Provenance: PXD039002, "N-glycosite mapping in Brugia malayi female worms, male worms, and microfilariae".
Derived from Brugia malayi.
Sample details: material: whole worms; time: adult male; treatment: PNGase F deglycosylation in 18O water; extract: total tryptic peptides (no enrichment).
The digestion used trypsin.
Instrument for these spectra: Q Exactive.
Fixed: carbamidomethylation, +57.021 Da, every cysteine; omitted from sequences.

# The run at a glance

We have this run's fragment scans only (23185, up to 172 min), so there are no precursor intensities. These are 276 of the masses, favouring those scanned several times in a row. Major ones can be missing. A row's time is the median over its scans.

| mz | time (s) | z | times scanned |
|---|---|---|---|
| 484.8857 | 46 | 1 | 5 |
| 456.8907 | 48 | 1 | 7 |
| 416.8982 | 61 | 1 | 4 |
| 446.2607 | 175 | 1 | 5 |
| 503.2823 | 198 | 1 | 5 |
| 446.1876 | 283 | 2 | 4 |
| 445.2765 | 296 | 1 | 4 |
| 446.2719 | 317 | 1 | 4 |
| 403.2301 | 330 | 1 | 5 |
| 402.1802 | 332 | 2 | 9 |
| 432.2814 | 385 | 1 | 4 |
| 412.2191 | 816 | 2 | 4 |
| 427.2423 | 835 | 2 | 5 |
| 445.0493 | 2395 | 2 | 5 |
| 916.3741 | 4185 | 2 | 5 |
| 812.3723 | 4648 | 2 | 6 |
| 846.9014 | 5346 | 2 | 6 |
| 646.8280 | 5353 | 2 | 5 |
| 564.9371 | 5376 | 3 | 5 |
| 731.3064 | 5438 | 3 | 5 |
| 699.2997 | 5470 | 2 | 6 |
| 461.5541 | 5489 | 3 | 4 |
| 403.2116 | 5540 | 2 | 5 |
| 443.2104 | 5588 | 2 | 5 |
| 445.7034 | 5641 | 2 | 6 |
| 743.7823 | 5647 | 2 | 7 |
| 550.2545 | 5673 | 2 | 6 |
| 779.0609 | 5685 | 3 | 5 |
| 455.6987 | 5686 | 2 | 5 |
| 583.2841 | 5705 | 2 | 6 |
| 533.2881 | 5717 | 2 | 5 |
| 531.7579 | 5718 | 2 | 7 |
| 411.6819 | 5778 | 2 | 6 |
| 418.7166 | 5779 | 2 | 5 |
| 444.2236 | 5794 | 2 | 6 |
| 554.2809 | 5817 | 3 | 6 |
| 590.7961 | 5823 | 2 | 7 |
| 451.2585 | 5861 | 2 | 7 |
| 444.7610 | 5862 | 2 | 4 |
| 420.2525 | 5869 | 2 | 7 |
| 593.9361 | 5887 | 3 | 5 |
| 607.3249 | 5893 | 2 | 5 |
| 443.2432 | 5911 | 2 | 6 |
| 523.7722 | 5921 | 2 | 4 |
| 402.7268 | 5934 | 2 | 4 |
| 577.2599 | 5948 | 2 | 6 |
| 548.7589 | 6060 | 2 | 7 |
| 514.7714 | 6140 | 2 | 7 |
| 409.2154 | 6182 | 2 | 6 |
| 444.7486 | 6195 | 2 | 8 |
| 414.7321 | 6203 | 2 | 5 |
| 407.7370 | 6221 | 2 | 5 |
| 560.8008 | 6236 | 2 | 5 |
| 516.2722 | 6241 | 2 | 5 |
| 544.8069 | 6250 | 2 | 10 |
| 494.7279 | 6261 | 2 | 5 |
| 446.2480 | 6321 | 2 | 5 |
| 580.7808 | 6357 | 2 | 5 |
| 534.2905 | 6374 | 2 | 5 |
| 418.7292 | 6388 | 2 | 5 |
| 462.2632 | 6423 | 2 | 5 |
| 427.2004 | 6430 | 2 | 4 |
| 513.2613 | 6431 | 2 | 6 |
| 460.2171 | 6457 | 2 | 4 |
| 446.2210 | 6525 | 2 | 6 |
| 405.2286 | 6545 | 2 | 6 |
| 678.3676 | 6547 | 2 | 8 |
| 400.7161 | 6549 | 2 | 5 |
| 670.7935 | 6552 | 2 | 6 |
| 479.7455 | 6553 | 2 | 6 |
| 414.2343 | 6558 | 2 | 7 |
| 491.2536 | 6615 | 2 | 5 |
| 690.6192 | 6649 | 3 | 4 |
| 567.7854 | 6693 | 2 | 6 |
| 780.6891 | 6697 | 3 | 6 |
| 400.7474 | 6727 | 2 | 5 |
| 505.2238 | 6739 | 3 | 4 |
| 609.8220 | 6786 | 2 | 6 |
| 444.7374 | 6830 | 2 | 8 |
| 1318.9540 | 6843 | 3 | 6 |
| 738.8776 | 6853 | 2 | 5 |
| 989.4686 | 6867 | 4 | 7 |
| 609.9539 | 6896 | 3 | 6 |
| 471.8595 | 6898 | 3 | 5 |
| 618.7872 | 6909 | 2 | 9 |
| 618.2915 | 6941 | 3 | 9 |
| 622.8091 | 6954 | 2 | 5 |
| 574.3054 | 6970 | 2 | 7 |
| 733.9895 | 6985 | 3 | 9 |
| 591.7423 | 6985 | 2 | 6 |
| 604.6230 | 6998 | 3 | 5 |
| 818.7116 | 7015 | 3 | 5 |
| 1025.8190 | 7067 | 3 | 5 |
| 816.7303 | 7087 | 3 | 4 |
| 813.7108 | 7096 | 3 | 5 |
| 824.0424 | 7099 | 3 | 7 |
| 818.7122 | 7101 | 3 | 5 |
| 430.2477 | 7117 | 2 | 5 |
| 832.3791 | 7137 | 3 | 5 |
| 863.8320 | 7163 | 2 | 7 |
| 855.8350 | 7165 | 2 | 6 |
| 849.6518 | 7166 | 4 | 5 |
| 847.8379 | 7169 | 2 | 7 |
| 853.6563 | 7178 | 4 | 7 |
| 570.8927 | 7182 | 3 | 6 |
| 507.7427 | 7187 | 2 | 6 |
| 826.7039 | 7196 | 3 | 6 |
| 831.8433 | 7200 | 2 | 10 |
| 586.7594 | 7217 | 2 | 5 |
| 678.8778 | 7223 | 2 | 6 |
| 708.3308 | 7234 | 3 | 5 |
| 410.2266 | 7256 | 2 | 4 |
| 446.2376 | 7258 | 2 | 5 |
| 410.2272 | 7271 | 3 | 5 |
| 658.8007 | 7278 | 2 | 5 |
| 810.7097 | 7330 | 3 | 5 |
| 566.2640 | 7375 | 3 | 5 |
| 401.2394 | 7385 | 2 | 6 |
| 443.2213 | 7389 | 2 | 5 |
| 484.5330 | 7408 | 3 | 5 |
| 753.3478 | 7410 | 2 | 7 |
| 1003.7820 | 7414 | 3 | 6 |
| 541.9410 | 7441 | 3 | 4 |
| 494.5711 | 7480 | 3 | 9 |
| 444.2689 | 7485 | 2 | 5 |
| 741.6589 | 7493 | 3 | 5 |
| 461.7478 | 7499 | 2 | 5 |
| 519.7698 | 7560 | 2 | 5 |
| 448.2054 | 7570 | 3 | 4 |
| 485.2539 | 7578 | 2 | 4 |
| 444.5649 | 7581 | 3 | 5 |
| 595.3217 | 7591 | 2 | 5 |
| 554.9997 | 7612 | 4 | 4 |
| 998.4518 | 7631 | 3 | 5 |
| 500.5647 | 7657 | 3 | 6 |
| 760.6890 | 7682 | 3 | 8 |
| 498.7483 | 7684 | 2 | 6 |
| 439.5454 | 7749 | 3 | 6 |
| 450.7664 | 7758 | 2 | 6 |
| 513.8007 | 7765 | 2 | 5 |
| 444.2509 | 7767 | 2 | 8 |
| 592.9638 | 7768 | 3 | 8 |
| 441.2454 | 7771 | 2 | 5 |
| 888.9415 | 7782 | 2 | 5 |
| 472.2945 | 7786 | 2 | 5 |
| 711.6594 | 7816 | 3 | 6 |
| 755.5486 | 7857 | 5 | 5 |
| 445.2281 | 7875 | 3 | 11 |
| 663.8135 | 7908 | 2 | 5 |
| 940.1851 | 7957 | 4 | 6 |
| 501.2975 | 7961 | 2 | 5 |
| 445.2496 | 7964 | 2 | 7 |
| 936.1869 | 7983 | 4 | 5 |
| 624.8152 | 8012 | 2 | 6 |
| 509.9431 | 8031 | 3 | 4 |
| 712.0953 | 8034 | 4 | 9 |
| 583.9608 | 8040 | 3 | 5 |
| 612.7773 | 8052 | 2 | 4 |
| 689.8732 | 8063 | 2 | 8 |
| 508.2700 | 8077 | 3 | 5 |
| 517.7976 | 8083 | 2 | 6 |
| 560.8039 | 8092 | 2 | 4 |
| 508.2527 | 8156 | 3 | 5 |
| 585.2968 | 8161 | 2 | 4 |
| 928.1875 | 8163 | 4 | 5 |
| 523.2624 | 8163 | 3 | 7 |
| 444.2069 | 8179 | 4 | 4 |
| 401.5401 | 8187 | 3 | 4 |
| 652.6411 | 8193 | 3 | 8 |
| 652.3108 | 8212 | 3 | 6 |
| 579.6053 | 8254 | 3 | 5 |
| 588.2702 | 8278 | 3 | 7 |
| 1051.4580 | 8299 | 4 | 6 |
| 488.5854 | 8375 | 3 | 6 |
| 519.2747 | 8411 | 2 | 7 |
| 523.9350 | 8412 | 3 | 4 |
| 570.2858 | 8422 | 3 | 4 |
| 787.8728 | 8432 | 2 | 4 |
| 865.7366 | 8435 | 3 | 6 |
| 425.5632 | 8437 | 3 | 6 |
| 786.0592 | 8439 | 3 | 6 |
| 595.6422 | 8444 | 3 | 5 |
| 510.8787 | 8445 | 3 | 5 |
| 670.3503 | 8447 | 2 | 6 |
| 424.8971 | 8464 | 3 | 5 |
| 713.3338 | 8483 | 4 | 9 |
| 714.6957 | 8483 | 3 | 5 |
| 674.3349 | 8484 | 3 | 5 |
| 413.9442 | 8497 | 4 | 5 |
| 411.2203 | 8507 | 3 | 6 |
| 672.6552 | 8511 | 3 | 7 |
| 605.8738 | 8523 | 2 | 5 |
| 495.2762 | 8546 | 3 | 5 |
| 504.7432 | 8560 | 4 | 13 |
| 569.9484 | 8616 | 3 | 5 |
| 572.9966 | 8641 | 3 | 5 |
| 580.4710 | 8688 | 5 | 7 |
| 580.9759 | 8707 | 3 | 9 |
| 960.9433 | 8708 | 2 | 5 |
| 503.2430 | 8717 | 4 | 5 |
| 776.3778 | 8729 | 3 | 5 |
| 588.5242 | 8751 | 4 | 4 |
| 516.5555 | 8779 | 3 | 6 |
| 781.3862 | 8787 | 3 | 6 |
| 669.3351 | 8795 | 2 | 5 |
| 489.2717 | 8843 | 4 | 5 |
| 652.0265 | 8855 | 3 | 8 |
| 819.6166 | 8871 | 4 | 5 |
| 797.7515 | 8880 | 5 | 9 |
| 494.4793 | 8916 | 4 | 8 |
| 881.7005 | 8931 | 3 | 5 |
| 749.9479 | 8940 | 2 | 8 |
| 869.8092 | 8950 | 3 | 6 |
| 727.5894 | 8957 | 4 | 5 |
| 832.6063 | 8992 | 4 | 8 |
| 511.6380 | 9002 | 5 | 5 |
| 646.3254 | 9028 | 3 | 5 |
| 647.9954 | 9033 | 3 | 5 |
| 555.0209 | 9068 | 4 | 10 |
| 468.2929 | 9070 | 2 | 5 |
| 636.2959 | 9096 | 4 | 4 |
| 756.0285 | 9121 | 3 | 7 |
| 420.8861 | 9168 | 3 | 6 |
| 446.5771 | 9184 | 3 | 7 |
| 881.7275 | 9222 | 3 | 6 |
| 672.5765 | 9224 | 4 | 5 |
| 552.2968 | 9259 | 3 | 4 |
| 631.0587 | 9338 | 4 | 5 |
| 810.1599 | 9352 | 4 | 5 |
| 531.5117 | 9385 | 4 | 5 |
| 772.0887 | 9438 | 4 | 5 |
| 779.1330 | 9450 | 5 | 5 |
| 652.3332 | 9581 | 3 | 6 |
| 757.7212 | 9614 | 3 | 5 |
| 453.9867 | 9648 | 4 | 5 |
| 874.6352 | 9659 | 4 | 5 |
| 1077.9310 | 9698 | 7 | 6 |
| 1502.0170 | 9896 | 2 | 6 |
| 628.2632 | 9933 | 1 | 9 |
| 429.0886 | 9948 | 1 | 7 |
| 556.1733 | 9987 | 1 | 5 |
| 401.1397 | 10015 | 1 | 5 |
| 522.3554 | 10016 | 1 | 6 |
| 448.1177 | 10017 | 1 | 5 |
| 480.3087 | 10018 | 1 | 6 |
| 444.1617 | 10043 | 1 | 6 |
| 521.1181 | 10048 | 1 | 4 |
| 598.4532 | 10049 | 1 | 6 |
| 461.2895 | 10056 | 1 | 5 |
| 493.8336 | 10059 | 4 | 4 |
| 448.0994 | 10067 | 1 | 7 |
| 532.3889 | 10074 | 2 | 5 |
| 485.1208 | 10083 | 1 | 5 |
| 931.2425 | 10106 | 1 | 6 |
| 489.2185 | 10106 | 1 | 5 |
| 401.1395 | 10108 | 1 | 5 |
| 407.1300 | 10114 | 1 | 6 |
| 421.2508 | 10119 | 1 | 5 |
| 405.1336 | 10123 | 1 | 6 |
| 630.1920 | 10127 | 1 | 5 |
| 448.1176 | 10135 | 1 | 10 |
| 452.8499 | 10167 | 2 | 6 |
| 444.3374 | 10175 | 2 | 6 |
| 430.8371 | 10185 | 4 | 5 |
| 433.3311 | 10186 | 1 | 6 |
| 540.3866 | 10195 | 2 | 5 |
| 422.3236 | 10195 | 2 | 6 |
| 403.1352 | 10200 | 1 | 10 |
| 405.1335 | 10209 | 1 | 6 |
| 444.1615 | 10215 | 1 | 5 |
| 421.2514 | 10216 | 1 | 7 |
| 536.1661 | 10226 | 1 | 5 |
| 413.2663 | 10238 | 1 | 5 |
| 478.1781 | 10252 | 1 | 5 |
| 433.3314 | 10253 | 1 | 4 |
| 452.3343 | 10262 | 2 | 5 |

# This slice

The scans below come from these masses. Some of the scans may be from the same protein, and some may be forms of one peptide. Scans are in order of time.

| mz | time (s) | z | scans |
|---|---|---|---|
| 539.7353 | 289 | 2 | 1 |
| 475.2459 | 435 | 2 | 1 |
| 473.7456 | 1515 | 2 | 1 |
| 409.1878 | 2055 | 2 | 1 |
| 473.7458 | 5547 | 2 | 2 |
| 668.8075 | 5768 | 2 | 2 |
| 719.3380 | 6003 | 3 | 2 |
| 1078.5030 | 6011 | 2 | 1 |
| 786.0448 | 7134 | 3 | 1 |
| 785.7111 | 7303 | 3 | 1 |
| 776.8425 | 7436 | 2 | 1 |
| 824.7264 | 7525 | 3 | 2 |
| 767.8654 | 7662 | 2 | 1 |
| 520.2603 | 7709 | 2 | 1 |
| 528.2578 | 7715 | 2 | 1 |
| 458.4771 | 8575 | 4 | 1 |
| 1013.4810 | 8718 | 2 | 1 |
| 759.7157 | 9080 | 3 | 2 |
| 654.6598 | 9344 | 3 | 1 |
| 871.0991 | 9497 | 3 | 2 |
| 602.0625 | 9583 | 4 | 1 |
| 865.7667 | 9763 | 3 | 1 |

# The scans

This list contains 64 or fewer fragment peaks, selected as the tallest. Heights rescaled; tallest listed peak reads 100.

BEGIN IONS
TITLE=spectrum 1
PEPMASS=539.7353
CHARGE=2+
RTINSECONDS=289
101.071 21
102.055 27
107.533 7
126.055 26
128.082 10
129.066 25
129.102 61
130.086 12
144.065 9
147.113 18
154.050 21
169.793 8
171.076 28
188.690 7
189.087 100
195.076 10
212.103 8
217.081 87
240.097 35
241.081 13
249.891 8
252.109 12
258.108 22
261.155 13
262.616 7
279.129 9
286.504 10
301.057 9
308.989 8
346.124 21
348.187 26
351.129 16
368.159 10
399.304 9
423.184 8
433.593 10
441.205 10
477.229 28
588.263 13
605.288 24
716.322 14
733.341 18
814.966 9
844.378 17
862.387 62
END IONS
What each peak is: Q immonium = 101.071 | E immonium = 102.055 | y1-H2O = 129.102 | y1-NH3 = 130.086 | y1 = 147.113 | a2 = 189.087 | b2 = 217.081 | int. EQ-H2O = 240.097 | int. EQ = 258.108 | y2 = 261.155 | b3 = 346.124 | y3 = 348.187 | y7-NH3 2+ = 423.184 | y4 = 477.229 | y5-NH3 = 588.263 | y5 = 605.288 | y6-NH3 = 716.322 | y6 = 733.341 | y7-H2O = 844.378 | y7 = 862.387
Assignment: SEEQQESNK
Reliability: 0.99
From: Bm5950, isoform a (Bm5950, A0A0J9XPZ5)

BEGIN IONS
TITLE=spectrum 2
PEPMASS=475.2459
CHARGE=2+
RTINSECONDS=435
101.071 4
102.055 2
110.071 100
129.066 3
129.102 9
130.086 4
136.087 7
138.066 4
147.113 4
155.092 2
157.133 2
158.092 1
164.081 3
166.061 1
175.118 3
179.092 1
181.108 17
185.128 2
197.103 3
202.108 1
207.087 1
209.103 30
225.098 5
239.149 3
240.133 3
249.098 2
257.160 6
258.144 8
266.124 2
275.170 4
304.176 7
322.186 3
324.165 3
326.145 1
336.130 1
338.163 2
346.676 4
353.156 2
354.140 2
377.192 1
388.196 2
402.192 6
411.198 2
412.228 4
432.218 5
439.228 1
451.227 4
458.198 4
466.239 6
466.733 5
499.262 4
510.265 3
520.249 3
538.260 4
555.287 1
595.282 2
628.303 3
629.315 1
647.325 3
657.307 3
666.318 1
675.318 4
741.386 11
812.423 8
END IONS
What each peak is: Q immonium = 101.071 | E immonium = 102.055 | H immonium = 110.071 | y1-H2O = 129.102 | y1-NH3 = 130.086 | y1 = 147.113 | int. AL-CO = 157.133 | a2 = 181.108 | int. AL = 185.128 | int. SH-CO = 197.103 | int. SH-H2O = 207.087 | b2 = 209.103 | int. SH = 225.098 | y2-H2O = 257.160 | y2-NH3 = 258.144 | int. HQ = 266.124 | y2 = 275.170 | b3-H2O = 304.176 | b3 = 322.186 | int. ESH-H2O = 336.130 | b6 2+ = 338.163 | int. SHQ = 353.156 | int. ESH = 354.140 | b7 2+ = 402.192 | y3 = 412.228 | b4 = 451.227 | precursor-H2O 2+ = 466.239 | precursor-NH3 2+ = 466.733 | y4 = 499.262 | a5 = 510.265 | b5-H2O = 520.249 | b5 = 538.260 | y5 = 628.303 | a6 = 647.325 | b6-H2O = 657.307 | b6 = 675.318 | y6 = 741.386 | y7 = 812.423
Assignment: HALESHQK
Reliability: 0.99
From: Bm9285 (Bm9285, A0A1U7F3C2)

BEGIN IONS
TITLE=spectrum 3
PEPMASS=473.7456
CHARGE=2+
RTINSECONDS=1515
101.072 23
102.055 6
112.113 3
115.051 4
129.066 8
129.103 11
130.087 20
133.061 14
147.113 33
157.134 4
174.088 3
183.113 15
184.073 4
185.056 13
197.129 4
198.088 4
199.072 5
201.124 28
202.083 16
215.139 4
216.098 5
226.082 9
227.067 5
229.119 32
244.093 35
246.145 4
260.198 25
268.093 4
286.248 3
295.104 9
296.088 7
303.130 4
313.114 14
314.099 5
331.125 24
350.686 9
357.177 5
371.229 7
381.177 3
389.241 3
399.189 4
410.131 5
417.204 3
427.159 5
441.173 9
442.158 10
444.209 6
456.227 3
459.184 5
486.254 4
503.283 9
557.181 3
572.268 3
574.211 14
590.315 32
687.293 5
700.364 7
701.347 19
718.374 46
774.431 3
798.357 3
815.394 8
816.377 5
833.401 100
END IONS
What each peak is: Q immonium = 101.072 | E immonium = 102.055 | y1-H2O = 129.103 | y1-NH3 = 130.087 | y1 = 147.113 | int. SN-CO = 174.088 | int. SN-H2O = 184.073 | int. QS-H2O = 198.088 | a2 = 201.124 | int. SN = 202.083 | int. QS = 216.098 | b2 = 229.119 | int. DQ = 244.093 | y2 = 260.198 | int. DQS-H2O = 313.114 | int. DQS = 331.125 | y6-H2O 2+ = 350.686 | b3 = 357.177 | y3-H2O = 371.229 | y3 = 389.241 | y7 2+ = 417.204 | b4 = 444.209 | int. QSNE = 459.184 | y4-NH3 = 486.254 | y4 = 503.283 | y5 = 590.315 | b6 = 687.293 | y6-H2O = 700.364 | y6-NH3 = 701.347 | y6 = 718.374 | y7-H2O = 815.394 | y7-NH3 = 816.377 | y7 = 833.401
Assignment: IDQSNEIK
Reliability: 0.99
From: Bm5950, isoform a (Bm5950, A0A0J9XPZ5)

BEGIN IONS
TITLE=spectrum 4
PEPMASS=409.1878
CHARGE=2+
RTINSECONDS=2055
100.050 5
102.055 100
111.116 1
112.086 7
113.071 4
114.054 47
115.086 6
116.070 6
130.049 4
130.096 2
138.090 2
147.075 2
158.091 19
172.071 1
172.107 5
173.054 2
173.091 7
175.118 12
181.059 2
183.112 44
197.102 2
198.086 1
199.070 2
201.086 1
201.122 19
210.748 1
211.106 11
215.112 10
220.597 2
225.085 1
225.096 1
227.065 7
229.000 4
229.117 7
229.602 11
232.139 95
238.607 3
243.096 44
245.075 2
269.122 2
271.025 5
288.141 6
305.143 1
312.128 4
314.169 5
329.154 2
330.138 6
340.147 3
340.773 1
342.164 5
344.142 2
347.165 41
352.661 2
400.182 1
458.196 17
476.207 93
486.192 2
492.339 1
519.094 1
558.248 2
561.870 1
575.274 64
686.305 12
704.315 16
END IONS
What each peak is: E immonium = 102.055 | R-NH3 immonium = 112.086 | b1 = 114.054 | y1-NH3 = 158.091 | int. DG = 173.054 | y1 = 175.118 | int. EV-CO = 201.122 | int. EV-H2O = 211.106 | y2-NH3 = 215.112 | b2-H2O = 225.085 | int. ED-H2O = 227.065 | int. EV = 229.117 | y4-H2O 2+ = 229.602 | y2 = 232.139 | y4 2+ = 238.607 | b2 = 243.096 | int. ED = 245.075 | y5 2+ = 288.141 | a3 = 314.169 | y3-H2O = 329.154 | y3-NH3 = 330.138 | b3 = 342.164 | int. VED = 344.142 | y3 = 347.165 | y6 2+ = 352.661 | precursor-H2O 2+ = 400.182 | y4-H2O = 458.196 | y4 = 476.207 | y5-NH3 = 558.248 | y5 = 575.274 | y6-H2O = 686.305 | y6 = 704.315
Assignment: (ac)-AEVEDGR
Reliability: 0.99
From: Bm5950, isoform a (Bm5950, A0A0J9XPZ5)

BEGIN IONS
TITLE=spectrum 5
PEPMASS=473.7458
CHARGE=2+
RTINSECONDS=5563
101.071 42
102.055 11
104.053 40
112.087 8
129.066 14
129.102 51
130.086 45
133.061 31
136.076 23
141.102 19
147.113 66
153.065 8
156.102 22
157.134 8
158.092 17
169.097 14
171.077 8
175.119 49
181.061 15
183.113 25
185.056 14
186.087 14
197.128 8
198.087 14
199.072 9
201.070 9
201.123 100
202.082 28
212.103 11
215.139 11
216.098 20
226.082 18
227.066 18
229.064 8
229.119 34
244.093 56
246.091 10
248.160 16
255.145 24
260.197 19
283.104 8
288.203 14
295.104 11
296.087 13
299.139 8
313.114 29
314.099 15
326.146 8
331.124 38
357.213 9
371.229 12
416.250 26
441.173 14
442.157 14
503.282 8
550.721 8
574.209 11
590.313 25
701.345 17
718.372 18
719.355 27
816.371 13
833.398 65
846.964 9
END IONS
Same precursor as scan 3, but 67 min later. The peaks in common include that scan's b2, y1, y2, y4, y5, y6 and y7.
What each peak is: Q immonium = 101.071 | E immonium = 102.055 | y1-H2O = 129.102 | y1-NH3 = 130.086 | y1 = 147.113 | a2 = 201.123 | b2 = 229.119 | y2 = 260.197 | int. DQS-H2O = 313.114 | int. DQS = 331.124 | y3-H2O = 371.229 | y4 = 503.282 | y5 = 590.313 | y6-NH3 = 701.345 | y6 = 718.372 | y7-NH3 = 816.371 | y7 = 833.398
Assignment: IDQSNEIK
Reliability: 0.99
From: Bm5950, isoform a (Bm5950, A0A0J9XPZ5)

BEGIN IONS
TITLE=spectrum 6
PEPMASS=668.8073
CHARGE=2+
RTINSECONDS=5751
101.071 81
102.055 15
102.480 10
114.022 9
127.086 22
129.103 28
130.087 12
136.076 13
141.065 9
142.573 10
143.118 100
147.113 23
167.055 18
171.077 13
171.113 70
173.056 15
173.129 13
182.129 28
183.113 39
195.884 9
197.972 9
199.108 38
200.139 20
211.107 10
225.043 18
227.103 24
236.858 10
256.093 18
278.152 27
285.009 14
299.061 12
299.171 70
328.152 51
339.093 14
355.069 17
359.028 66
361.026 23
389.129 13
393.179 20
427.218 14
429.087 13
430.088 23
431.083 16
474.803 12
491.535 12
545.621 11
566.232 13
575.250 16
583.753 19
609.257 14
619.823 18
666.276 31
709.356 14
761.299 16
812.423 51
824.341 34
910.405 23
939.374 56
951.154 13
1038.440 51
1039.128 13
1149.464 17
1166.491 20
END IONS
What each peak is: Q immonium = 101.071 | y1-H2O = 129.103 | y1-NH3 = 130.087 | a2 = 143.118 | y1 = 147.113 | b2 = 171.113 | y2 = 278.152 | b3 = 299.171 | int. GTDD = 389.129 | y3 = 393.179 | y11 2+ = 583.753 | y5 = 609.257 | y6 = 666.276 | y8 = 824.341 | y9 = 939.374 | y10 = 1038.440 | y11-NH3 = 1149.464 | y11 = 1166.491
Assignment: AVQVN(deam)GTGTDDMK
Reliability: 0.99
From: Bm5950, isoform a (Bm5950, A0A0J9XPZ5)

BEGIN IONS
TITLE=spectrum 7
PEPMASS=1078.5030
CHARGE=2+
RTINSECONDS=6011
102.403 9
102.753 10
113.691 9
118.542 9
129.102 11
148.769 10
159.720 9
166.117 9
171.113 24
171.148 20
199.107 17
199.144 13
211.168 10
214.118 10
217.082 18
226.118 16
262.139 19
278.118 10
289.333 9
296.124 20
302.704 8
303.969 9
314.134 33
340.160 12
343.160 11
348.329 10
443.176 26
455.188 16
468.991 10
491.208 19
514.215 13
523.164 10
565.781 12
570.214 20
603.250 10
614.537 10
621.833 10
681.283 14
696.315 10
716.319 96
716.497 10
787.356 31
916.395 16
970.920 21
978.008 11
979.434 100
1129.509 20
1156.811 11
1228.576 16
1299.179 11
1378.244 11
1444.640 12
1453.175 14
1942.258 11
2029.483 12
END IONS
What each peak is: y1-H2O = 129.102 | int. PT-CO = 171.113 | a2 = 171.148 | int. PT = 199.107 | b2 = 199.144 | int. VN = 214.118 | int. TD = 217.082 | int. PQ = 226.118 | y2 = 262.139 | int. PTD-H2O = 296.124 | int. PTD = 314.134 | int. PQN = 340.160 | int. NVE = 343.160 | int. PTDE = 443.176 | int. PQND = 455.188 | y4 = 491.208 | int. PTDEA = 514.215 | int. PQNDD = 570.214 | y6 = 716.319 | y7 = 787.356 | y8 = 916.395 | y18-NH3 2+ = 970.920 | y18 2+ = 979.434 | y10 = 1129.509 | y11 = 1228.576 | y13 = 1444.640
Assignment: VVPTDEATDVNVEAPQNDDK
Reliability: 0.90
From: Bm5950, isoform a (Bm5950, A0A0J9XPZ5)

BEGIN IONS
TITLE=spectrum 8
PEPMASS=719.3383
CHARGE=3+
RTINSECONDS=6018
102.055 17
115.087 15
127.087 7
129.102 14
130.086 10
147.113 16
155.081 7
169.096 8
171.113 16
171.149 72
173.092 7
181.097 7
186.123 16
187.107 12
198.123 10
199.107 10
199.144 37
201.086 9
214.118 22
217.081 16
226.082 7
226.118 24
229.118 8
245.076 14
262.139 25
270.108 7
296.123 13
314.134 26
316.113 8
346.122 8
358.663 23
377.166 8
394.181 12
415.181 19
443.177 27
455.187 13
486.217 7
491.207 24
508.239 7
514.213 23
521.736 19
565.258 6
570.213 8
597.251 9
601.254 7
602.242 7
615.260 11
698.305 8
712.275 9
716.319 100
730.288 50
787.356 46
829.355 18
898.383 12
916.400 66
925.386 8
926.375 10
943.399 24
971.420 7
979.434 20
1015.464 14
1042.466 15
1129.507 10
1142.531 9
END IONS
Same neutral mass as scan 7, in a different charge state and at about the same time. Recurring here: that scan's b2, y2, y4, y6, y7, y8, y10 and y18 2+.
What each peak is: E immonium = 102.055 | y1-H2O = 129.102 | y1-NH3 = 130.086 | y1 = 147.113 | int. AT-H2O = 155.081 | int. AP = 169.096 | int. PT-CO = 171.113 | a2 = 171.149 | int. AT = 173.092 | int. PT-H2O = 181.097 | int. VN-CO = 186.123 | int. PQ-CO = 198.123 | int. PT = 199.107 | b2 = 199.144 | int. EA = 201.086 | int. VN = 214.118 | int. TD = 217.081 | int. PQ = 226.118 | int. VE = 229.118 | int. DE = 245.076 | y2 = 262.139 | int. PTD-H2O = 296.123 | int. PTD = 314.134 | int. DEA = 316.113 | int. TDE = 346.122 | y6 2+ = 358.663 | y3 = 377.166 | y7 2+ = 394.181 | int. PTDE = 443.177 | int. PQND = 455.187 | y4 = 491.207 | y9 2+ = 508.239 | int. PTDEA = 514.213 | y10 2+ = 565.258 | int. PQNDD = 570.213 | y5-H2O = 601.254 | y5-NH3 = 602.242 | int. PTDEAT = 615.260 | y6-H2O = 698.305 | y6 = 716.319 | y7 = 787.356 | y8-H2O = 898.383 | y8 = 916.400 | y18 2+ = 979.434 | y9 = 1015.464 | y10 = 1129.507
Assignment: VVPTDEATDVNVEAPQNDDK
Reliability: 0.99
From: Bm5950, isoform a (Bm5950, A0A0J9XPZ5)

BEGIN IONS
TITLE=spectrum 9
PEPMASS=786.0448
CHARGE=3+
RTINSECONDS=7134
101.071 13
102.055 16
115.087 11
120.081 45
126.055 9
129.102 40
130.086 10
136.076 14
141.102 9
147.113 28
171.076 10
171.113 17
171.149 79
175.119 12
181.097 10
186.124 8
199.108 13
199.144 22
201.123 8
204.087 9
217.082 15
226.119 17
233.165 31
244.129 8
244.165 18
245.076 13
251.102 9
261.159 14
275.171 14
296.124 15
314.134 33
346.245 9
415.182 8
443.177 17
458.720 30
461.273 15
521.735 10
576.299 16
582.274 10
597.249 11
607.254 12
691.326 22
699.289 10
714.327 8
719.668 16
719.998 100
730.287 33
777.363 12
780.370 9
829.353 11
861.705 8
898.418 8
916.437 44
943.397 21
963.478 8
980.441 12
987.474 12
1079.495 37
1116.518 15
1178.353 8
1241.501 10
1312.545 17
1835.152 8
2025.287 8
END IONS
Relative to scan 8, the neutral mass is about 200.12 Da heavier. Shared peaks include scan 8's b2 and y1. Moved by the same mass, divided by the ion's charge: scan 8's y4 to 691.326 (y6 here), y6 to 916.437 (y8 here), y6 2+ to 458.720 (y8 2+ here), y7 to 987.474 (y9 here), y8 to 1116.518 (y10 here).
What each peak is: Q immonium = 101.071 | E immonium = 102.055 | y1-H2O = 129.102 | y1-NH3 = 130.086 | y1 = 147.113 | a2 = 171.149 | b2 = 199.144 | y2-NH3 = 201.123 | int. PTD-H2O = 296.124 | int. PTD = 314.134 | y3 = 346.245 | int. PTDE = 443.177 | y8 2+ = 458.720 | y4 = 461.273 | y5 = 576.299 | y6 = 691.326 | int. PQN(deam)DDK = 699.289 | y20 3+ = 719.998 | precursor-NH3 3+ = 780.370 | y8-H2O = 898.418 | y8 = 916.437 | y18 2+ = 980.441 | y9 = 987.474 | y20 2+ = 1079.495 | y10 = 1116.518
Assignment: VVPTDEATDVNVEAPQN(deam)DDKAK
Reliability: 0.90
From: Bm5950, isoform a (Bm5950, A0A0J9XPZ5)

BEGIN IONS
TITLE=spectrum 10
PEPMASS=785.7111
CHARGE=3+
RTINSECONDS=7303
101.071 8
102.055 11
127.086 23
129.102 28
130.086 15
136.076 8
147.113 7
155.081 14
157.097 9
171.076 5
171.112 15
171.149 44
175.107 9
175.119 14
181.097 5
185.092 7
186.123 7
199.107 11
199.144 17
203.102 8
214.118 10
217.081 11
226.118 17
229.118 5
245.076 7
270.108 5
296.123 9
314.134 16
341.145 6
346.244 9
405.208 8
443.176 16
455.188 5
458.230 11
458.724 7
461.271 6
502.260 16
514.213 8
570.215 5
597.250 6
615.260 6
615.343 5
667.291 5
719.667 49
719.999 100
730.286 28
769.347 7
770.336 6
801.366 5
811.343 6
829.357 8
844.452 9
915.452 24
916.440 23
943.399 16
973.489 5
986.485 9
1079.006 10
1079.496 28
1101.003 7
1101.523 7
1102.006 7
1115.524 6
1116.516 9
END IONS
Relative to scan 9, the neutral mass is about 1.00 Da lighter. Recurring here: that scan's b2, y1, y3 and y4. Shifted by that mass, divided by the ion's charge: scan 9's y8 to 915.452, y8 2+ to 458.230, y9 to 986.485, y10 to 1115.524, y20 2+ to 1079.006.
What each peak is: Q immonium = 101.071 | E immonium = 102.055 | y1-H2O = 129.102 | y1-NH3 = 130.086 | y1 = 147.113 | a2 = 171.149 | b2 = 199.144 | y3 = 346.244 | y8 2+ = 458.230 | y4 = 461.271 | y20 3+ = 719.667 | y20 3+ iso1 = 719.999 | y7-NH3 = 801.366 | y8 = 915.452 | y9 = 986.485 | y20 2+ = 1079.006 | y10 = 1115.524
Assignment: VVPTDEATDVNVEAPQNDDKAK
Reliability: 0.90
From: Bm5950, isoform a (Bm5950, A0A0J9XPZ5)

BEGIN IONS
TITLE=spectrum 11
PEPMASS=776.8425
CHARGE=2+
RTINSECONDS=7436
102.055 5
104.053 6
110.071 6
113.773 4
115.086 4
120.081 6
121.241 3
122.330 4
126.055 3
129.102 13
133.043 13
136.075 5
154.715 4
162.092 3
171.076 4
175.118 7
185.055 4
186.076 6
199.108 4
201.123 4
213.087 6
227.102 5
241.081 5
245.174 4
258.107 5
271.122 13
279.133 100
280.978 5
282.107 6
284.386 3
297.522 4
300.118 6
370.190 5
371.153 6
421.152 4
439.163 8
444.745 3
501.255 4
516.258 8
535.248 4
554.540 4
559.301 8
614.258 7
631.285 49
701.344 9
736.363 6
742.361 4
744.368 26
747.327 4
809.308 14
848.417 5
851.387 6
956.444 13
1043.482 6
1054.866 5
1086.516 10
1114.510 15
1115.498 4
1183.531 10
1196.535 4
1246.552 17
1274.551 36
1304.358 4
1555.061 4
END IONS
What each peak is: E immonium = 102.055 | M immonium = 104.053 | C(cam) immonium = 133.043 | Y immonium = 136.075 | int. PD = 213.087 | b2-NH3 = 271.122 | y2 = 279.133 | int. PDS-H2O = 282.107 | int. PDS = 300.118 | b3-NH3 = 370.190 | int. PDSA = 371.153 | y3-H2O = 421.152 | y3 = 439.163 | b4 = 516.258 | b5-NH3 = 614.258 | b5 = 631.285 | b6 = 744.368 | y7 = 809.308 | b8 = 956.444 | b9 = 1043.482 | a10 = 1086.516 | b10 = 1114.510 | a11 = 1246.552 | b11 = 1274.551
Assignment: MRVEDIPDSACPY
Reliability: 0.99
From: Bm9285 (Bm9285, A0A1U7F3C2)

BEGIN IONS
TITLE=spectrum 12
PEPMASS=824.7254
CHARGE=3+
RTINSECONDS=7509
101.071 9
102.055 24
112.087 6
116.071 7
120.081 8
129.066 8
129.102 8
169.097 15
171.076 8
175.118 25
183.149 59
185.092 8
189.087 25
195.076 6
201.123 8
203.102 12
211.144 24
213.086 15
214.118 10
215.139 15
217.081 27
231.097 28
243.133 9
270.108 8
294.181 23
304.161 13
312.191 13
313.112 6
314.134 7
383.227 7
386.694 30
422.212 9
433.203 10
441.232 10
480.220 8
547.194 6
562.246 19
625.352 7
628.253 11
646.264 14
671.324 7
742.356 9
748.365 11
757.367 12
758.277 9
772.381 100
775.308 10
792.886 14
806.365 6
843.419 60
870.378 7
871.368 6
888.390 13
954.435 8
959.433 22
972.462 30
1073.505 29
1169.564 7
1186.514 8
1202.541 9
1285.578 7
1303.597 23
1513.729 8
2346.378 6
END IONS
What each peak is: E immonium = 102.055 | R-NH3 immonium = 112.087 | int. AP = 169.097 | y1 = 175.118 | int. PI-CO = 183.149 | a2 = 189.087 | int. ET-CO = 203.102 | int. PI = 211.144 | int. ET-H2O = 213.086 | int. NV = 214.118 | int. IT = 215.139 | b2 = 217.081 | int. ET = 231.097 | int. EI = 243.133 | int. PIT-H2O = 294.181 | y2 = 304.161 | int. PIT = 312.191 | int. APIT = 383.227 | y6 2+ = 386.694 | y7 2+ = 422.212 | y3 = 433.203 | int. PITE = 441.232 | b5 = 547.194 | y4 = 562.246 | b6-H2O = 628.253 | b6 = 646.264 | int. PITETE = 671.324 | y13-H2O 2+ = 748.365 | y13 2+ = 757.367 | b7-NH3 = 758.277 | y6 = 772.381 | b7 = 775.308 | y14 2+ = 792.886 | y7 = 843.419 | b8-H2O = 870.378 | b8-NH3 = 871.368 | b8 = 888.390 | b9 = 959.433 | y8 = 972.462 | y9 = 1073.505 | b11 = 1169.564 | y10 = 1202.541 | y11-H2O = 1285.578 | y11 = 1303.597 | y13 = 1513.729
Assignment: SETDNVEIAPITETEAPIEEER
Reliability: 0.99
From: Bm5950, isoform a (Bm5950, A0A0J9XPZ5)

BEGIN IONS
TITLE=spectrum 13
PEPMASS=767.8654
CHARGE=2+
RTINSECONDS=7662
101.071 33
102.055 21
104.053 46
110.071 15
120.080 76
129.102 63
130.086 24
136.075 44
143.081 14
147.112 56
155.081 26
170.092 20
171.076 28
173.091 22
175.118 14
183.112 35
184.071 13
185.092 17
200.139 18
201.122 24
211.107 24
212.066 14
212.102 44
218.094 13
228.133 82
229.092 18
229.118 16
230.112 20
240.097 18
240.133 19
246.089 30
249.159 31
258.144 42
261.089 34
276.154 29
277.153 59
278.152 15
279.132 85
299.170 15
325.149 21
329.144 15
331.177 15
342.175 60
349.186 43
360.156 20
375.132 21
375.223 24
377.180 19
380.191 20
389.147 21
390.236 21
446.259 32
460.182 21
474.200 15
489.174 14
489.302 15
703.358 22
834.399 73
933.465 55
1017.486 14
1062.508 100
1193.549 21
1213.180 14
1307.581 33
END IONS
What each peak is: Q immonium = 101.071 | E immonium = 102.055 | M immonium = 104.053 | y1-H2O = 129.102 | y1-NH3 = 130.086 | y1 = 147.112 | a2 = 200.139 | b2-NH3 = 211.107 | b2 = 228.133 | y2-H2O = 258.144 | y2 = 276.154 | int. QAV = 299.170 | b3-NH3 = 325.149 | int. EQA = 329.144 | b3 = 342.175 | int. MEV = 360.156 | int. NME = 375.132 | y3 = 375.223 | int. MEQ = 389.147 | y4 = 446.259 | int. MEQA = 460.182 | int. NMEV = 474.200 | int. NNME = 489.174 | y6 = 703.358 | y7 = 834.399 | y8 = 933.465 | y9 = 1062.508 | y10 = 1193.549 | y11 = 1307.581
Assignment: LNNMEVMEQAVEK
Reliability: 0.99
From: Bm5950, isoform a (Bm5950, A0A0J9XPZ5)

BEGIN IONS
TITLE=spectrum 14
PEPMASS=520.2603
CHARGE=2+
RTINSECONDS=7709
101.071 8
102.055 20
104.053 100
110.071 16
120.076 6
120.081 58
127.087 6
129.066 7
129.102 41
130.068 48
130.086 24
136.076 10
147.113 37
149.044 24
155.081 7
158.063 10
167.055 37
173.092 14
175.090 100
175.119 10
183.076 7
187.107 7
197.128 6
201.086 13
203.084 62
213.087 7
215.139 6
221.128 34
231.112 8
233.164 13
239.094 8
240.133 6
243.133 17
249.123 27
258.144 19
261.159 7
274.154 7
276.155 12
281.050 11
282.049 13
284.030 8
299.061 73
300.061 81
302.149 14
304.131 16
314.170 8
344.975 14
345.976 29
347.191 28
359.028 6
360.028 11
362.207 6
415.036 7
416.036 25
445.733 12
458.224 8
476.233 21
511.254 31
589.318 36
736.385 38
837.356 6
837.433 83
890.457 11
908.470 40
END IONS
What each peak is: E immonium = 102.055 | M immonium = 104.053 | F immonium = 120.081 | y1-H2O = 129.102 | y1-NH3 = 130.086 | y1 = 147.113 | int. AT-H2O = 155.081 | int. AT = 173.092 | a2 = 175.090 | int. EA-H2O = 183.076 | int. EA = 201.086 | b2 = 203.084 | int. LE-CO = 215.139 | int. TF-CO = 221.128 | int. TF-H2O = 231.112 | int. FL-CO = 233.164 | int. LE = 243.133 | int. TF = 249.123 | y2-H2O = 258.144 | int. FL = 261.159 | y2 = 276.155 | b3 = 304.131 | int. LEA = 314.170 | y3 = 347.191 | int. TFL = 362.207 | y8-H2O 2+ = 445.733 | y4-H2O = 458.224 | y4 = 476.233 | precursor-H2O 2+ = 511.254 | y5 = 589.318 | y6 = 736.385 | y7 = 837.433 | y8-H2O = 890.457 | y8 = 908.470
Assignment: MATFLEAEK
Reliability: 0.99
From: Bm9285 (Bm9285, A0A1U7F3C2)

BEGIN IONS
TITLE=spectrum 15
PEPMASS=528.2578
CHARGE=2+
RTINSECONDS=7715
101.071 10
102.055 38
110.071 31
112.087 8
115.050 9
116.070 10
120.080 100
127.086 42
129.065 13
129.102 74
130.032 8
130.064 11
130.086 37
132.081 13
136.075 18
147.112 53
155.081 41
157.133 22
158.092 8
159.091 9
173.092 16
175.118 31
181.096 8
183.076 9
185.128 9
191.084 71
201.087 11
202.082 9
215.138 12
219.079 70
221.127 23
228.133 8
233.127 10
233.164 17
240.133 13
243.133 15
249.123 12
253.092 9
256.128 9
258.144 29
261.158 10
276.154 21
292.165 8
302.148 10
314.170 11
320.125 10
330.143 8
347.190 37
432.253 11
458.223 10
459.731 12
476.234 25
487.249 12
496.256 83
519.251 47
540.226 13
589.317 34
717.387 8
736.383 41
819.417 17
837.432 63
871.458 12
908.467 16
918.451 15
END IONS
Against scan 14, the neutral mass is about 15.99 Da heavier. The peaks in common include scan 14's y1, y2, y3, y4, y5, y6, y7 and y8. Shifted by that mass: that scan's b2 to 219.079, b3 to 320.125.
What each peak is: E immonium = 102.055 | F immonium = 120.080 | y1-H2O = 129.102 | y1-NH3 = 130.086 | y1 = 147.112 | b2-CH4SO = 155.081 | int. AT = 173.092 | int. EA-H2O = 183.076 | a2 = 191.084 | int. EA = 201.087 | int. LE-CO = 215.138 | b2 = 219.079 | int. TF-CO = 221.127 | int. FL-CO = 233.164 | int. LE = 243.133 | int. TF = 249.123 | b3-CH4SO = 256.128 | y2-H2O = 258.144 | int. FL = 261.158 | y2 = 276.154 | int. LEA = 314.170 | b3 = 320.125 | y3 = 347.190 | y4-H2O = 458.223 | y4 = 476.234 | precursor-CH4SO 2+ = 496.256 | precursor-H2O 2+ = 519.251 | y5 = 589.317 | y6 = 736.383 | y7-H2O = 819.417 | y7 = 837.432 | y8 = 908.467
Assignment: M(ox)ATFLEAEK
Reliability: 0.99
From: Bm9285 (Bm9285, A0A1U7F3C2)

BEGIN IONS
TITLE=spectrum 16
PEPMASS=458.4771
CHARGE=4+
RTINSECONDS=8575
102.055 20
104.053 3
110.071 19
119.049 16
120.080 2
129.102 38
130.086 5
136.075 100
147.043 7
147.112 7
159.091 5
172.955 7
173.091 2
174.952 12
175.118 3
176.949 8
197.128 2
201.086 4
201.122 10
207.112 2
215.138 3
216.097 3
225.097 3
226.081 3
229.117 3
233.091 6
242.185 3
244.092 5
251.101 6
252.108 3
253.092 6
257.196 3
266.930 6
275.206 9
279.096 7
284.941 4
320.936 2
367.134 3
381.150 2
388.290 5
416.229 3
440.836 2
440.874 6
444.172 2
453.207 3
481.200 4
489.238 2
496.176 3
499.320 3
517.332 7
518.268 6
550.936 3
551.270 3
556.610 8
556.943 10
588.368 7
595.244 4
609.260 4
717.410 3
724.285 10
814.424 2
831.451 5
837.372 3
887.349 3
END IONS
What each peak is: E immonium = 102.055 | H immonium = 110.071 | y1-H2O = 129.102 | y1-NH3 = 130.086 | Y immonium = 136.075 | y1 = 147.112 | int. EA-CO = 173.091 | int. EA = 201.086 | int. DL-CO = 201.122 | int. NE-CO = 216.097 | int. DH-CO = 225.097 | int. NE-H2O = 226.081 | int. DL = 229.117 | int. IK = 242.185 | int. NE = 244.092 | a2 = 251.101 | int. HN = 252.108 | int. DH = 253.092 | y2-H2O = 257.196 | y2 = 275.206 | b2 = 279.096 | int. DHN = 367.134 | int. HNE = 381.150 | y3 = 388.290 | y7 2+ = 416.229 | int. NEAE = 444.172 | int. DLDH = 481.200 | int. DHNE = 496.176 | y4-H2O = 499.320 | y4 = 517.332 | y13 3+ = 518.268 | y14 3+ = 556.610 | y14 3+ iso1 = 556.943 | y5 = 588.368 | y6 = 717.410 | y7-NH3 = 814.424 | y7 = 831.451 | b7 = 887.349
Assignment: YDLDHNEINEAEIKK
Reliability: 0.99
From: Bm5950, isoform a (Bm5950, A0A0J9XPZ5)

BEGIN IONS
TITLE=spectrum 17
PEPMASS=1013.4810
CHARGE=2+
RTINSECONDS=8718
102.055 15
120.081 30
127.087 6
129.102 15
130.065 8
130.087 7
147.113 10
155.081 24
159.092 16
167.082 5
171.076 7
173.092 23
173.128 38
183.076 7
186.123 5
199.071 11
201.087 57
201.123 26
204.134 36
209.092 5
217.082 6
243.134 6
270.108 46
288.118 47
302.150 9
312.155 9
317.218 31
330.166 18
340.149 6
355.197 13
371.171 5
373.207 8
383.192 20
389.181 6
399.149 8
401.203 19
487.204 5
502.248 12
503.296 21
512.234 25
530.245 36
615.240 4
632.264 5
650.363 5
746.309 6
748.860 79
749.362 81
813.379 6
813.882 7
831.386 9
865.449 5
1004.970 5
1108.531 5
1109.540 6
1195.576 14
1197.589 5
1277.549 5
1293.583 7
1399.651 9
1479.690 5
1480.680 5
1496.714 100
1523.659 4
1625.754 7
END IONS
What each peak is: E immonium = 102.055 | F immonium = 120.081 | int. PG-CO = 127.087 | y1-H2O = 129.102 | y1-NH3 = 130.087 | y1 = 147.113 | int. PG = 155.081 | W immonium = 159.092 | a2 = 173.092 | int. SL-CO = 173.128 | b2-H2O = 183.076 | y2-H2O = 186.123 | int. ES-H2O = 199.071 | b2 = 201.087 | int. SL = 201.123 | y2 = 204.134 | int. ES = 217.082 | int. LE = 243.134 | b3-H2O = 270.108 | b3 = 288.118 | int. PGF = 302.150 | int. ESL-H2O = 312.155 | y3 = 317.218 | int. ESL = 330.166 | a4 = 373.207 | b4-H2O = 383.192 | int. PGFS = 389.181 | b4 = 401.203 | a5 = 502.248 | y4 = 503.296 | b5-H2O = 512.234 | b5 = 530.245 | int. PGFSNE = 632.264 | y5 = 650.363 | y13 2+ = 748.860 | y13 2+ iso1 = 749.362 | y14 2+ = 813.379 | y14 2+ iso1 = 813.882 | b8 = 831.386 | y7 = 865.449 | precursor-NH3 2+ = 1004.970 | y9 = 1108.531 | y9 iso1 = 1109.540 | y10 = 1195.576 | y12 = 1399.651 | y13-NH3 = 1479.690 | y13 = 1496.714 | b14 = 1523.659 | y14 = 1625.754
Assignment: AESLEPGFSNENTFWLGK
Reliability: 0.99
From: Bm9285 (Bm9285, A0A1U7F3C2)

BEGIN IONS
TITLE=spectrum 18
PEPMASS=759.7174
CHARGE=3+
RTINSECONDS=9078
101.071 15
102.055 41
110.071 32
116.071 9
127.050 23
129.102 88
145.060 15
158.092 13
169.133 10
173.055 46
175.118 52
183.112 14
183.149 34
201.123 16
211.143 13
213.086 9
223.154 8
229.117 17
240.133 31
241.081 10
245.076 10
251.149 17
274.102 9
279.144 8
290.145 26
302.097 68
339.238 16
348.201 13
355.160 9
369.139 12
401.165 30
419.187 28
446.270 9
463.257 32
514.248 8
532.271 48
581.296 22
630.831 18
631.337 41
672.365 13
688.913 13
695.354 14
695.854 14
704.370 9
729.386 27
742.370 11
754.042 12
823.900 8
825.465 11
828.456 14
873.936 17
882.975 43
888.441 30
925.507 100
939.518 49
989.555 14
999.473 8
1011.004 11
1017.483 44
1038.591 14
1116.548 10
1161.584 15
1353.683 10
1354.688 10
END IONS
What each peak is: Q immonium = 101.071 | a1 = 102.055 | H immonium = 110.071 | y1-NH3 = 158.092 | y1 = 175.118 | b2-H2O = 240.133 | y2 = 290.145 | int. KPI = 339.238 | int. PIH = 348.201 | y3 = 419.187 | y4 = 532.271 | b11 2+ = 581.296 | b12 2+ = 630.831 | y5 = 631.337 | b13 2+ = 695.354 | b13 2+ iso1 = 695.854 | y6-NH3 = 742.370 | precursor-NH3 3+ = 754.042 | b15 2+ = 823.900 | y7 = 888.441 | y8-H2O = 999.473 | y8 = 1017.483 | y9 = 1116.548 | b11 = 1161.584
Assignment: EKPIHLAGDEAVEEQVIEDR
Reliability: 0.90
From: Bm5950, isoform a (Bm5950, A0A0J9XPZ5)
Probable co-eluting peptide: GDEVIDTGDPIKIPVGPETLGR [z=3] - b2 = 173.055 | b3 = 302.097 | b4 = 401.165 | y4 = 446.270 | b5 = 514.248 | y6 = 672.365 | y7 = 729.386 | y8 = 828.456 | y9 = 925.507 | y10 = 1038.591 | b13 = 1353.683

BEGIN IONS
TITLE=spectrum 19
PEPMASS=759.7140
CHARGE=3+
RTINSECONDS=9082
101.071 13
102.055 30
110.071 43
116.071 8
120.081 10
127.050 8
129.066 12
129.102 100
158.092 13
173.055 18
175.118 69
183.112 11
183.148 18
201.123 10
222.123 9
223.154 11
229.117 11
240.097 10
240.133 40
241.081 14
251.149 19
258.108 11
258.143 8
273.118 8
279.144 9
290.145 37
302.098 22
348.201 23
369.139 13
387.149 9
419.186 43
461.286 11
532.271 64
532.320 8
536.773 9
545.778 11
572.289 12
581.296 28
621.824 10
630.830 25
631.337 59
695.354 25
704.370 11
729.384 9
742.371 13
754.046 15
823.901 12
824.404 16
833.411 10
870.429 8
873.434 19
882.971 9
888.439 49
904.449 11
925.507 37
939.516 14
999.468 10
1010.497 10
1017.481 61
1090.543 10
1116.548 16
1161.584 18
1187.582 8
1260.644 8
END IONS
The same precursor as scan 18 and at about the same time. Recurring here: scan 18's y1, y2, y3, y4, y5, y7, y8 and y9.
What each peak is: Q immonium = 101.071 | a1 = 102.055 | H immonium = 110.071 | int. AG = 129.066 | y1-NH3 = 158.092 | int. GD = 173.055 | y1 = 175.118 | int. VE-CO = 201.123 | int. IH-CO = 223.154 | int. VE = 229.117 | int. EQ-H2O = 240.097 | b2-H2O = 240.133 | int. IH = 251.149 | int. EQ = 258.108 | b2 = 258.143 | y2-NH3 = 273.118 | y2 = 290.145 | int. GDE = 302.098 | int. PIH = 348.201 | int. EEQ-H2O = 369.139 | int. EEQ = 387.149 | y3 = 419.186 | int. PIHL = 461.286 | y4 = 532.271 | int. PIHLA = 532.320 | b10-H2O 2+ = 536.773 | b10 2+ = 545.778 | b11-H2O 2+ = 572.289 | b11 2+ = 581.296 | b12-H2O 2+ = 621.824 | b12 2+ = 630.830 | y5 = 631.337 | b13 2+ = 695.354 | y6-NH3 = 742.371 | b15 2+ = 823.901 | b15 2+ iso1 = 824.404 | y7-H2O = 870.429 | b16 2+ = 873.434 | y7 = 888.439 | y8-H2O = 999.468 | y18 2+ = 1010.497 | y8 = 1017.481 | b10 = 1090.543 | y9 = 1116.548 | b11 = 1161.584 | y10 = 1187.582 | b12 = 1260.644
Assignment: EKPIHLAGDEAVEEQVIEDR
Reliability: 0.98
From: Bm5950, isoform a (Bm5950, A0A0J9XPZ5)

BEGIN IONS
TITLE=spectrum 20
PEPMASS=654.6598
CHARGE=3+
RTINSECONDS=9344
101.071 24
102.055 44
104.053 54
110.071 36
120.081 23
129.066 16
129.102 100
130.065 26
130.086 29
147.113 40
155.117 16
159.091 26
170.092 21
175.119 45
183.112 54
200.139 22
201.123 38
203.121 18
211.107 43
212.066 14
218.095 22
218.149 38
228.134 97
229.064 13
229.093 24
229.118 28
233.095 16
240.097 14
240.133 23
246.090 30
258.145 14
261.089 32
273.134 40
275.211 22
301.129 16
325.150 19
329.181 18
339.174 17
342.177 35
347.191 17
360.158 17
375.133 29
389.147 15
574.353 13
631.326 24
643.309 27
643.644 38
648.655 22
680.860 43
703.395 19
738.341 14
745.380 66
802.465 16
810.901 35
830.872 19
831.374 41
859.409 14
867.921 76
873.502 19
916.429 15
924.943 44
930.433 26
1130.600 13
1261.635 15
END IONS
Relative to scan 13, the neutral mass is about 427.24 Da heavier. Recurring here: that scan's b2, b3 and y1. Moved by the same mass: that scan's y2 to 703.395 (y6 here), y3 to 802.465 (y7 here), y4 to 873.502 (y8 here), y6 to 1130.600 (y10 here), y7 to 1261.635 (y11 here).
What each peak is: Q immonium = 101.071 | E immonium = 102.055 | M immonium = 104.053 | y1-H2O = 129.102 | y1-NH3 = 130.086 | y1 = 147.113 | a2 = 200.139 | y2-NH3 = 201.123 | b2-NH3 = 211.107 | int. NM-CO = 218.095 | y2 = 218.149 | b2 = 228.134 | int. NN = 229.093 | int. EV = 229.118 | int. ME-CO = 233.095 | int. EK-H2O = 240.133 | int. NM = 246.090 | int. EK = 258.145 | int. ME = 261.089 | b3-NH3 = 325.150 | y3-H2O = 329.181 | b3 = 342.177 | y3 = 347.191 | int. MEV = 360.158 | int. NME = 375.133 | int. MEQ = 389.147 | y5 = 574.353 | y11 2+ = 631.326 | precursor-H2O 3+ = 648.655 | y12 2+ = 680.860 | y6 = 703.395 | y13 2+ = 745.380 | y7 = 802.465 | y14 2+ = 810.901 | y15-NH3 2+ = 859.409 | y15 2+ = 867.921 | y8 = 873.502 | y16-NH3 2+ = 916.429 | y16 2+ = 924.943 | y10 = 1130.600 | y11 = 1261.635
Assignment: LNNMEVMEQAVEKVEAK
Reliability: 0.99
From: Bm5950, isoform a (Bm5950, A0A0J9XPZ5)

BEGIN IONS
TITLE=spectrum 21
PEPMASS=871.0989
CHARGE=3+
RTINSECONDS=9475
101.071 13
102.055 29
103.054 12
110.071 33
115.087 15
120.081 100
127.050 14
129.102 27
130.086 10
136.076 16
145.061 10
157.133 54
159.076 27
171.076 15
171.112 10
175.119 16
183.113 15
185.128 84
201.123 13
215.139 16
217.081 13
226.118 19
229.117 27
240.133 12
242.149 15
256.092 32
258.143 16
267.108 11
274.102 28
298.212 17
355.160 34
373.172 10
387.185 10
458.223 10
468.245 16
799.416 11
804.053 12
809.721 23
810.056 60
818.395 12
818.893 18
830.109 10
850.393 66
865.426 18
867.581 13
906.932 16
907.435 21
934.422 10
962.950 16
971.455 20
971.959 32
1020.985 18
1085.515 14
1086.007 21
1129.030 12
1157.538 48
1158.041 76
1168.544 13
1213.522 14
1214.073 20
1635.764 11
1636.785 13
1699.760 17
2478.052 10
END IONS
What each peak is: Q immonium = 101.071 | E immonium = 102.055 | H immonium = 110.071 | y1-H2O = 129.102 | y1-NH3 = 130.086 | a2 = 157.133 | b2 = 185.128 | int. AIG = 242.149 | int. GSE-H2O = 256.092 | y2-H2O = 258.143 | int. GSE = 274.102 | b3 = 298.212 | int. PQE = 355.160 | int. GSEV = 373.172 | y3-H2O = 387.185 | int. EIPQ = 468.245 | b8 = 799.416 | y21 3+ = 809.721 | y21 3+ iso1 = 810.056 | y14-CH4SO 2+ = 818.395 | y14-CH4SO 2+ iso1 = 818.893 | y14 2+ = 850.393 | precursor-NH3 3+ = 865.426 | y15 2+ = 906.932 | y15 2+ iso1 = 907.435 | y16-NH3 2+ = 962.950 | y16 2+ = 971.455 | y16 2+ iso1 = 971.959 | y17 2+ = 1020.985 | y18 2+ = 1085.515 | y19 2+ = 1129.030 | y20 2+ = 1157.538 | y20 2+ iso1 = 1158.041 | y10-CH4SO = 1168.544 | y21 2+ = 1214.073 | y14 = 1699.760
Assignment: IAIGSEVEIPQELHEAETM(ox)LEEK
Reliability: 0.90
From: Bm5950, isoform a (Bm5950, A0A0J9XPZ5)

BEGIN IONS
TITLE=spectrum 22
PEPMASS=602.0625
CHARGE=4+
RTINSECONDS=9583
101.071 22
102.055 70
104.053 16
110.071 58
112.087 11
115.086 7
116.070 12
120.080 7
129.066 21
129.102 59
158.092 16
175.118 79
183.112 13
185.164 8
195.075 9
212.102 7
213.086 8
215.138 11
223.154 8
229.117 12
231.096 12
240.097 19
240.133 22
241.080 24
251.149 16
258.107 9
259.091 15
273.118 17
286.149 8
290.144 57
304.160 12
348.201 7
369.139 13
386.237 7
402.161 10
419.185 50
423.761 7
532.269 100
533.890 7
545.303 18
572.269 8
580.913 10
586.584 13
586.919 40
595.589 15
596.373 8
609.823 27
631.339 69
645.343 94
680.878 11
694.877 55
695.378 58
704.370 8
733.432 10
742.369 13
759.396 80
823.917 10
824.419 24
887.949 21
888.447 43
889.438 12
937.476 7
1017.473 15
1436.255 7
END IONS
Compared with scan 18, this peptide measures about 128.09 Da heavier. Shared peaks include scan 18's y1, y2, y3, y4, y5 and y8. Moved by the same mass, divided by the ion's charge: that scan's b11 2+ to 645.343 (b12 2+ here), b12 2+ to 694.877 (b13 2+ here), b15 2+ to 887.949 (b16 2+ here).
What each peak is: Q immonium = 101.071 | E immonium = 102.055 | H immonium = 110.071 | R-NH3 immonium = 112.087 | int. AG = 129.066 | y1-NH3 = 158.092 | y1 = 175.118 | int. IH-CO = 223.154 | int. VE = 229.117 | int. EE-CO = 231.096 | int. EQ-H2O = 240.097 | b2-H2O = 240.133 | int. EE-H2O = 241.080 | int. IH = 251.149 | int. EQ = 258.107 | int. EE = 259.091 | y2-NH3 = 273.118 | y2 = 290.144 | int. PIH = 348.201 | b3 = 386.237 | y3-NH3 = 402.161 | y3 = 419.185 | b7 2+ = 423.761 | y4 = 532.269 | b10 2+ = 545.303 | b5 = 596.373 | b11 2+ = 609.823 | y5 = 631.339 | b12 2+ = 645.343 | b13 2+ = 694.877 | b13 2+ iso1 = 695.378 | b6 = 733.432 | y6-NH3 = 742.369 | y6 = 759.396 | b15 2+ = 823.917 | b16 2+ = 887.949 | b16 2+ iso1 = 888.447 | b17 2+ = 937.476 | y8 = 1017.473
Assignment: KEKPIHLAGDEAVEEQVIEDR
Reliability: 0.99
From: Bm5950, isoform a (Bm5950, A0A0J9XPZ5)

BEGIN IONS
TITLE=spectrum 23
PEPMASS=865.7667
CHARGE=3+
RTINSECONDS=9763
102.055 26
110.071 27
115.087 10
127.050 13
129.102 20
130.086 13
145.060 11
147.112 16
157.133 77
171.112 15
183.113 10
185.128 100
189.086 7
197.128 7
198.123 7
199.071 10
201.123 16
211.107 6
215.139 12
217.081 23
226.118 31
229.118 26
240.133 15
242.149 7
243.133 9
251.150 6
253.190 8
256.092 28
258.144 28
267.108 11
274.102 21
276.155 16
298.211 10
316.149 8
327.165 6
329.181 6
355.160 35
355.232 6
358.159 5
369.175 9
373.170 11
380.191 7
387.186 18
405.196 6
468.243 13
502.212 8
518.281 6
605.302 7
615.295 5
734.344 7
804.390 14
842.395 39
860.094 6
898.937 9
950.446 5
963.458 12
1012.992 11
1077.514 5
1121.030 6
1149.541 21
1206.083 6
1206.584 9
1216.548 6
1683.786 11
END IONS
Compared with scan 21, this peptide measures about 16.00 Da lighter. The peaks in common include scan 21's b2 and b3. Shifted by that mass, divided by the ion's charge: scan 21's y14 to 1683.786, y14 2+ to 842.395, y15 2+ to 898.937, y16 2+ to 963.458, y17 2+ to 1012.992.
What each peak is: E immonium = 102.055 | H immonium = 110.071 | int. GS-H2O = 127.050 | y1-H2O = 129.102 | y1-NH3 = 130.086 | int. GS = 145.060 | y1 = 147.112 | a2 = 157.133 | int. IG = 171.112 | b2 = 185.128 | int. SE-CO = 189.086 | int. PQ-CO = 198.123 | int. SE-H2O = 199.071 | int. EV-CO = 201.123 | int. EV-H2O = 211.107 | int. EI-CO = 215.139 | int. SE = 217.081 | int. PQ = 226.118 | int. EV = 229.118 | int. AIG = 242.149 | int. EI = 243.133 | int. LH = 251.150 | int. GSE-H2O = 256.092 | y2-H2O = 258.144 | int. HE = 267.108 | int. GSE = 274.102 | y2 = 276.155 | b3 = 298.211 | int. SEV = 316.149 | int. AIGS = 329.181 | int. PQE = 355.160 | b4 = 355.232 | int. EVE = 358.159 | int. GSEV = 373.170 | int. ELH = 380.191 | y3-H2O = 387.186 | y3 = 405.196 | int. EIPQ = 468.243 | y4 = 518.281 | int. PQELH = 605.302 | int. PQELHE = 734.344 | y21 3+ = 804.390 | y14 2+ = 842.395 | precursor-NH3 3+ = 860.094 | y15 2+ = 898.937 | y8 = 950.446 | y16 2+ = 963.458 | y17 2+ = 1012.992 | y18 2+ = 1077.514 | y19 2+ = 1121.030 | y20 2+ = 1149.541 | y21 2+ = 1206.083 | y21 2+ iso1 = 1206.584 | y10 = 1216.548 | y14 = 1683.786
Assignment: IAIGSEVEIPQELHEAETMLEEK
Reliability: 0.99
From: Bm5950, isoform a (Bm5950, A0A0J9XPZ5)

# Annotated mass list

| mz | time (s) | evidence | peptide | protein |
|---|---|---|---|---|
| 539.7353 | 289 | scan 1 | SEEQQESNK | Bm5950, isoform a (A0A0J9XPZ5) |
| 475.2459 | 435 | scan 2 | HALESHQK | Bm9285 (A0A1U7F3C2) |
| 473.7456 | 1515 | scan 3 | IDQSNEIK | Bm5950, isoform a (A0A0J9XPZ5) |
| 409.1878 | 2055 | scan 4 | (ac)-AEVEDGR | Bm5950, isoform a (A0A0J9XPZ5) |
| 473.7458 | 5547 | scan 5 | IDQSNEIK | Bm5950, isoform a (A0A0J9XPZ5) |
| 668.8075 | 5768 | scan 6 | AVQVN(deam)GTGTDDMK | Bm5950, isoform a (A0A0J9XPZ5) |
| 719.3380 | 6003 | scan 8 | VVPTDEATDVNVEAPQNDDK | Bm5950, isoform a (A0A0J9XPZ5) |
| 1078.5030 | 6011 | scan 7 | VVPTDEATDVNVEAPQNDDK | Bm5950, isoform a (A0A0J9XPZ5) |
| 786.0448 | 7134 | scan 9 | VVPTDEATDVNVEAPQN(deam)DDKAK | Bm5950, isoform a (A0A0J9XPZ5) |
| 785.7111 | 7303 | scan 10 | VVPTDEATDVNVEAPQNDDKAK | Bm5950, isoform a (A0A0J9XPZ5) |
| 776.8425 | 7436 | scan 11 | MRVEDIPDSACPY | Bm9285 (A0A1U7F3C2) |
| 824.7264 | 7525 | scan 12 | SETDNVEIAPITETEAPIEEER | Bm5950, isoform a (A0A0J9XPZ5) |
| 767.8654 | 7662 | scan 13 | LNNMEVMEQAVEK | Bm5950, isoform a (A0A0J9XPZ5) |
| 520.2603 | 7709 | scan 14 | MATFLEAEK | Bm9285 (A0A1U7F3C2) |
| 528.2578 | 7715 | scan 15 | M(ox)ATFLEAEK | Bm9285 (A0A1U7F3C2) |
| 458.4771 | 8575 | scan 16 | YDLDHNEINEAEIKK | Bm5950, isoform a (A0A0J9XPZ5) |
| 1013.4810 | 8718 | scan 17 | AESLEPGFSNENTFWLGK | Bm9285 (A0A1U7F3C2) |
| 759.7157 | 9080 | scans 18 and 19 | EKPIHLAGDEAVEEQVIEDR | Bm5950, isoform a (A0A0J9XPZ5) |
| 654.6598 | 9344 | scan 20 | LNNMEVMEQAVEKVEAK | Bm5950, isoform a (A0A0J9XPZ5) |
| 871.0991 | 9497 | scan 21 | IAIGSEVEIPQELHEAETM(ox)LEEK | Bm5950, isoform a (A0A0J9XPZ5) |
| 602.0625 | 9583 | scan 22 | KEKPIHLAGDEAVEEQVIEDR | Bm5950, isoform a (A0A0J9XPZ5) |
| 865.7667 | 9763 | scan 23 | IAIGSEVEIPQELHEAETMLEEK | Bm5950, isoform a (A0A0J9XPZ5) |

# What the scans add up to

- Scans 1, 3, 4, 5, 6, 7, 8, 9, 10, 12, 13, 16, 18, 19, 20, 21, 22 and 23: 13 peptides of Bm5950, isoform a (Bm5950, A0A0J9XPZ5). These scans cover residues 2-21, 61-68, 76-136 and 187-253 of its 1018 residues.
- Scans 2, 11, 14, 15 and 17: 4 peptides of Bm9285 (Bm9285, A0A1U7F3C2). These scans cover residues 115-123, 197-222 and 267-279 of its 279 residues.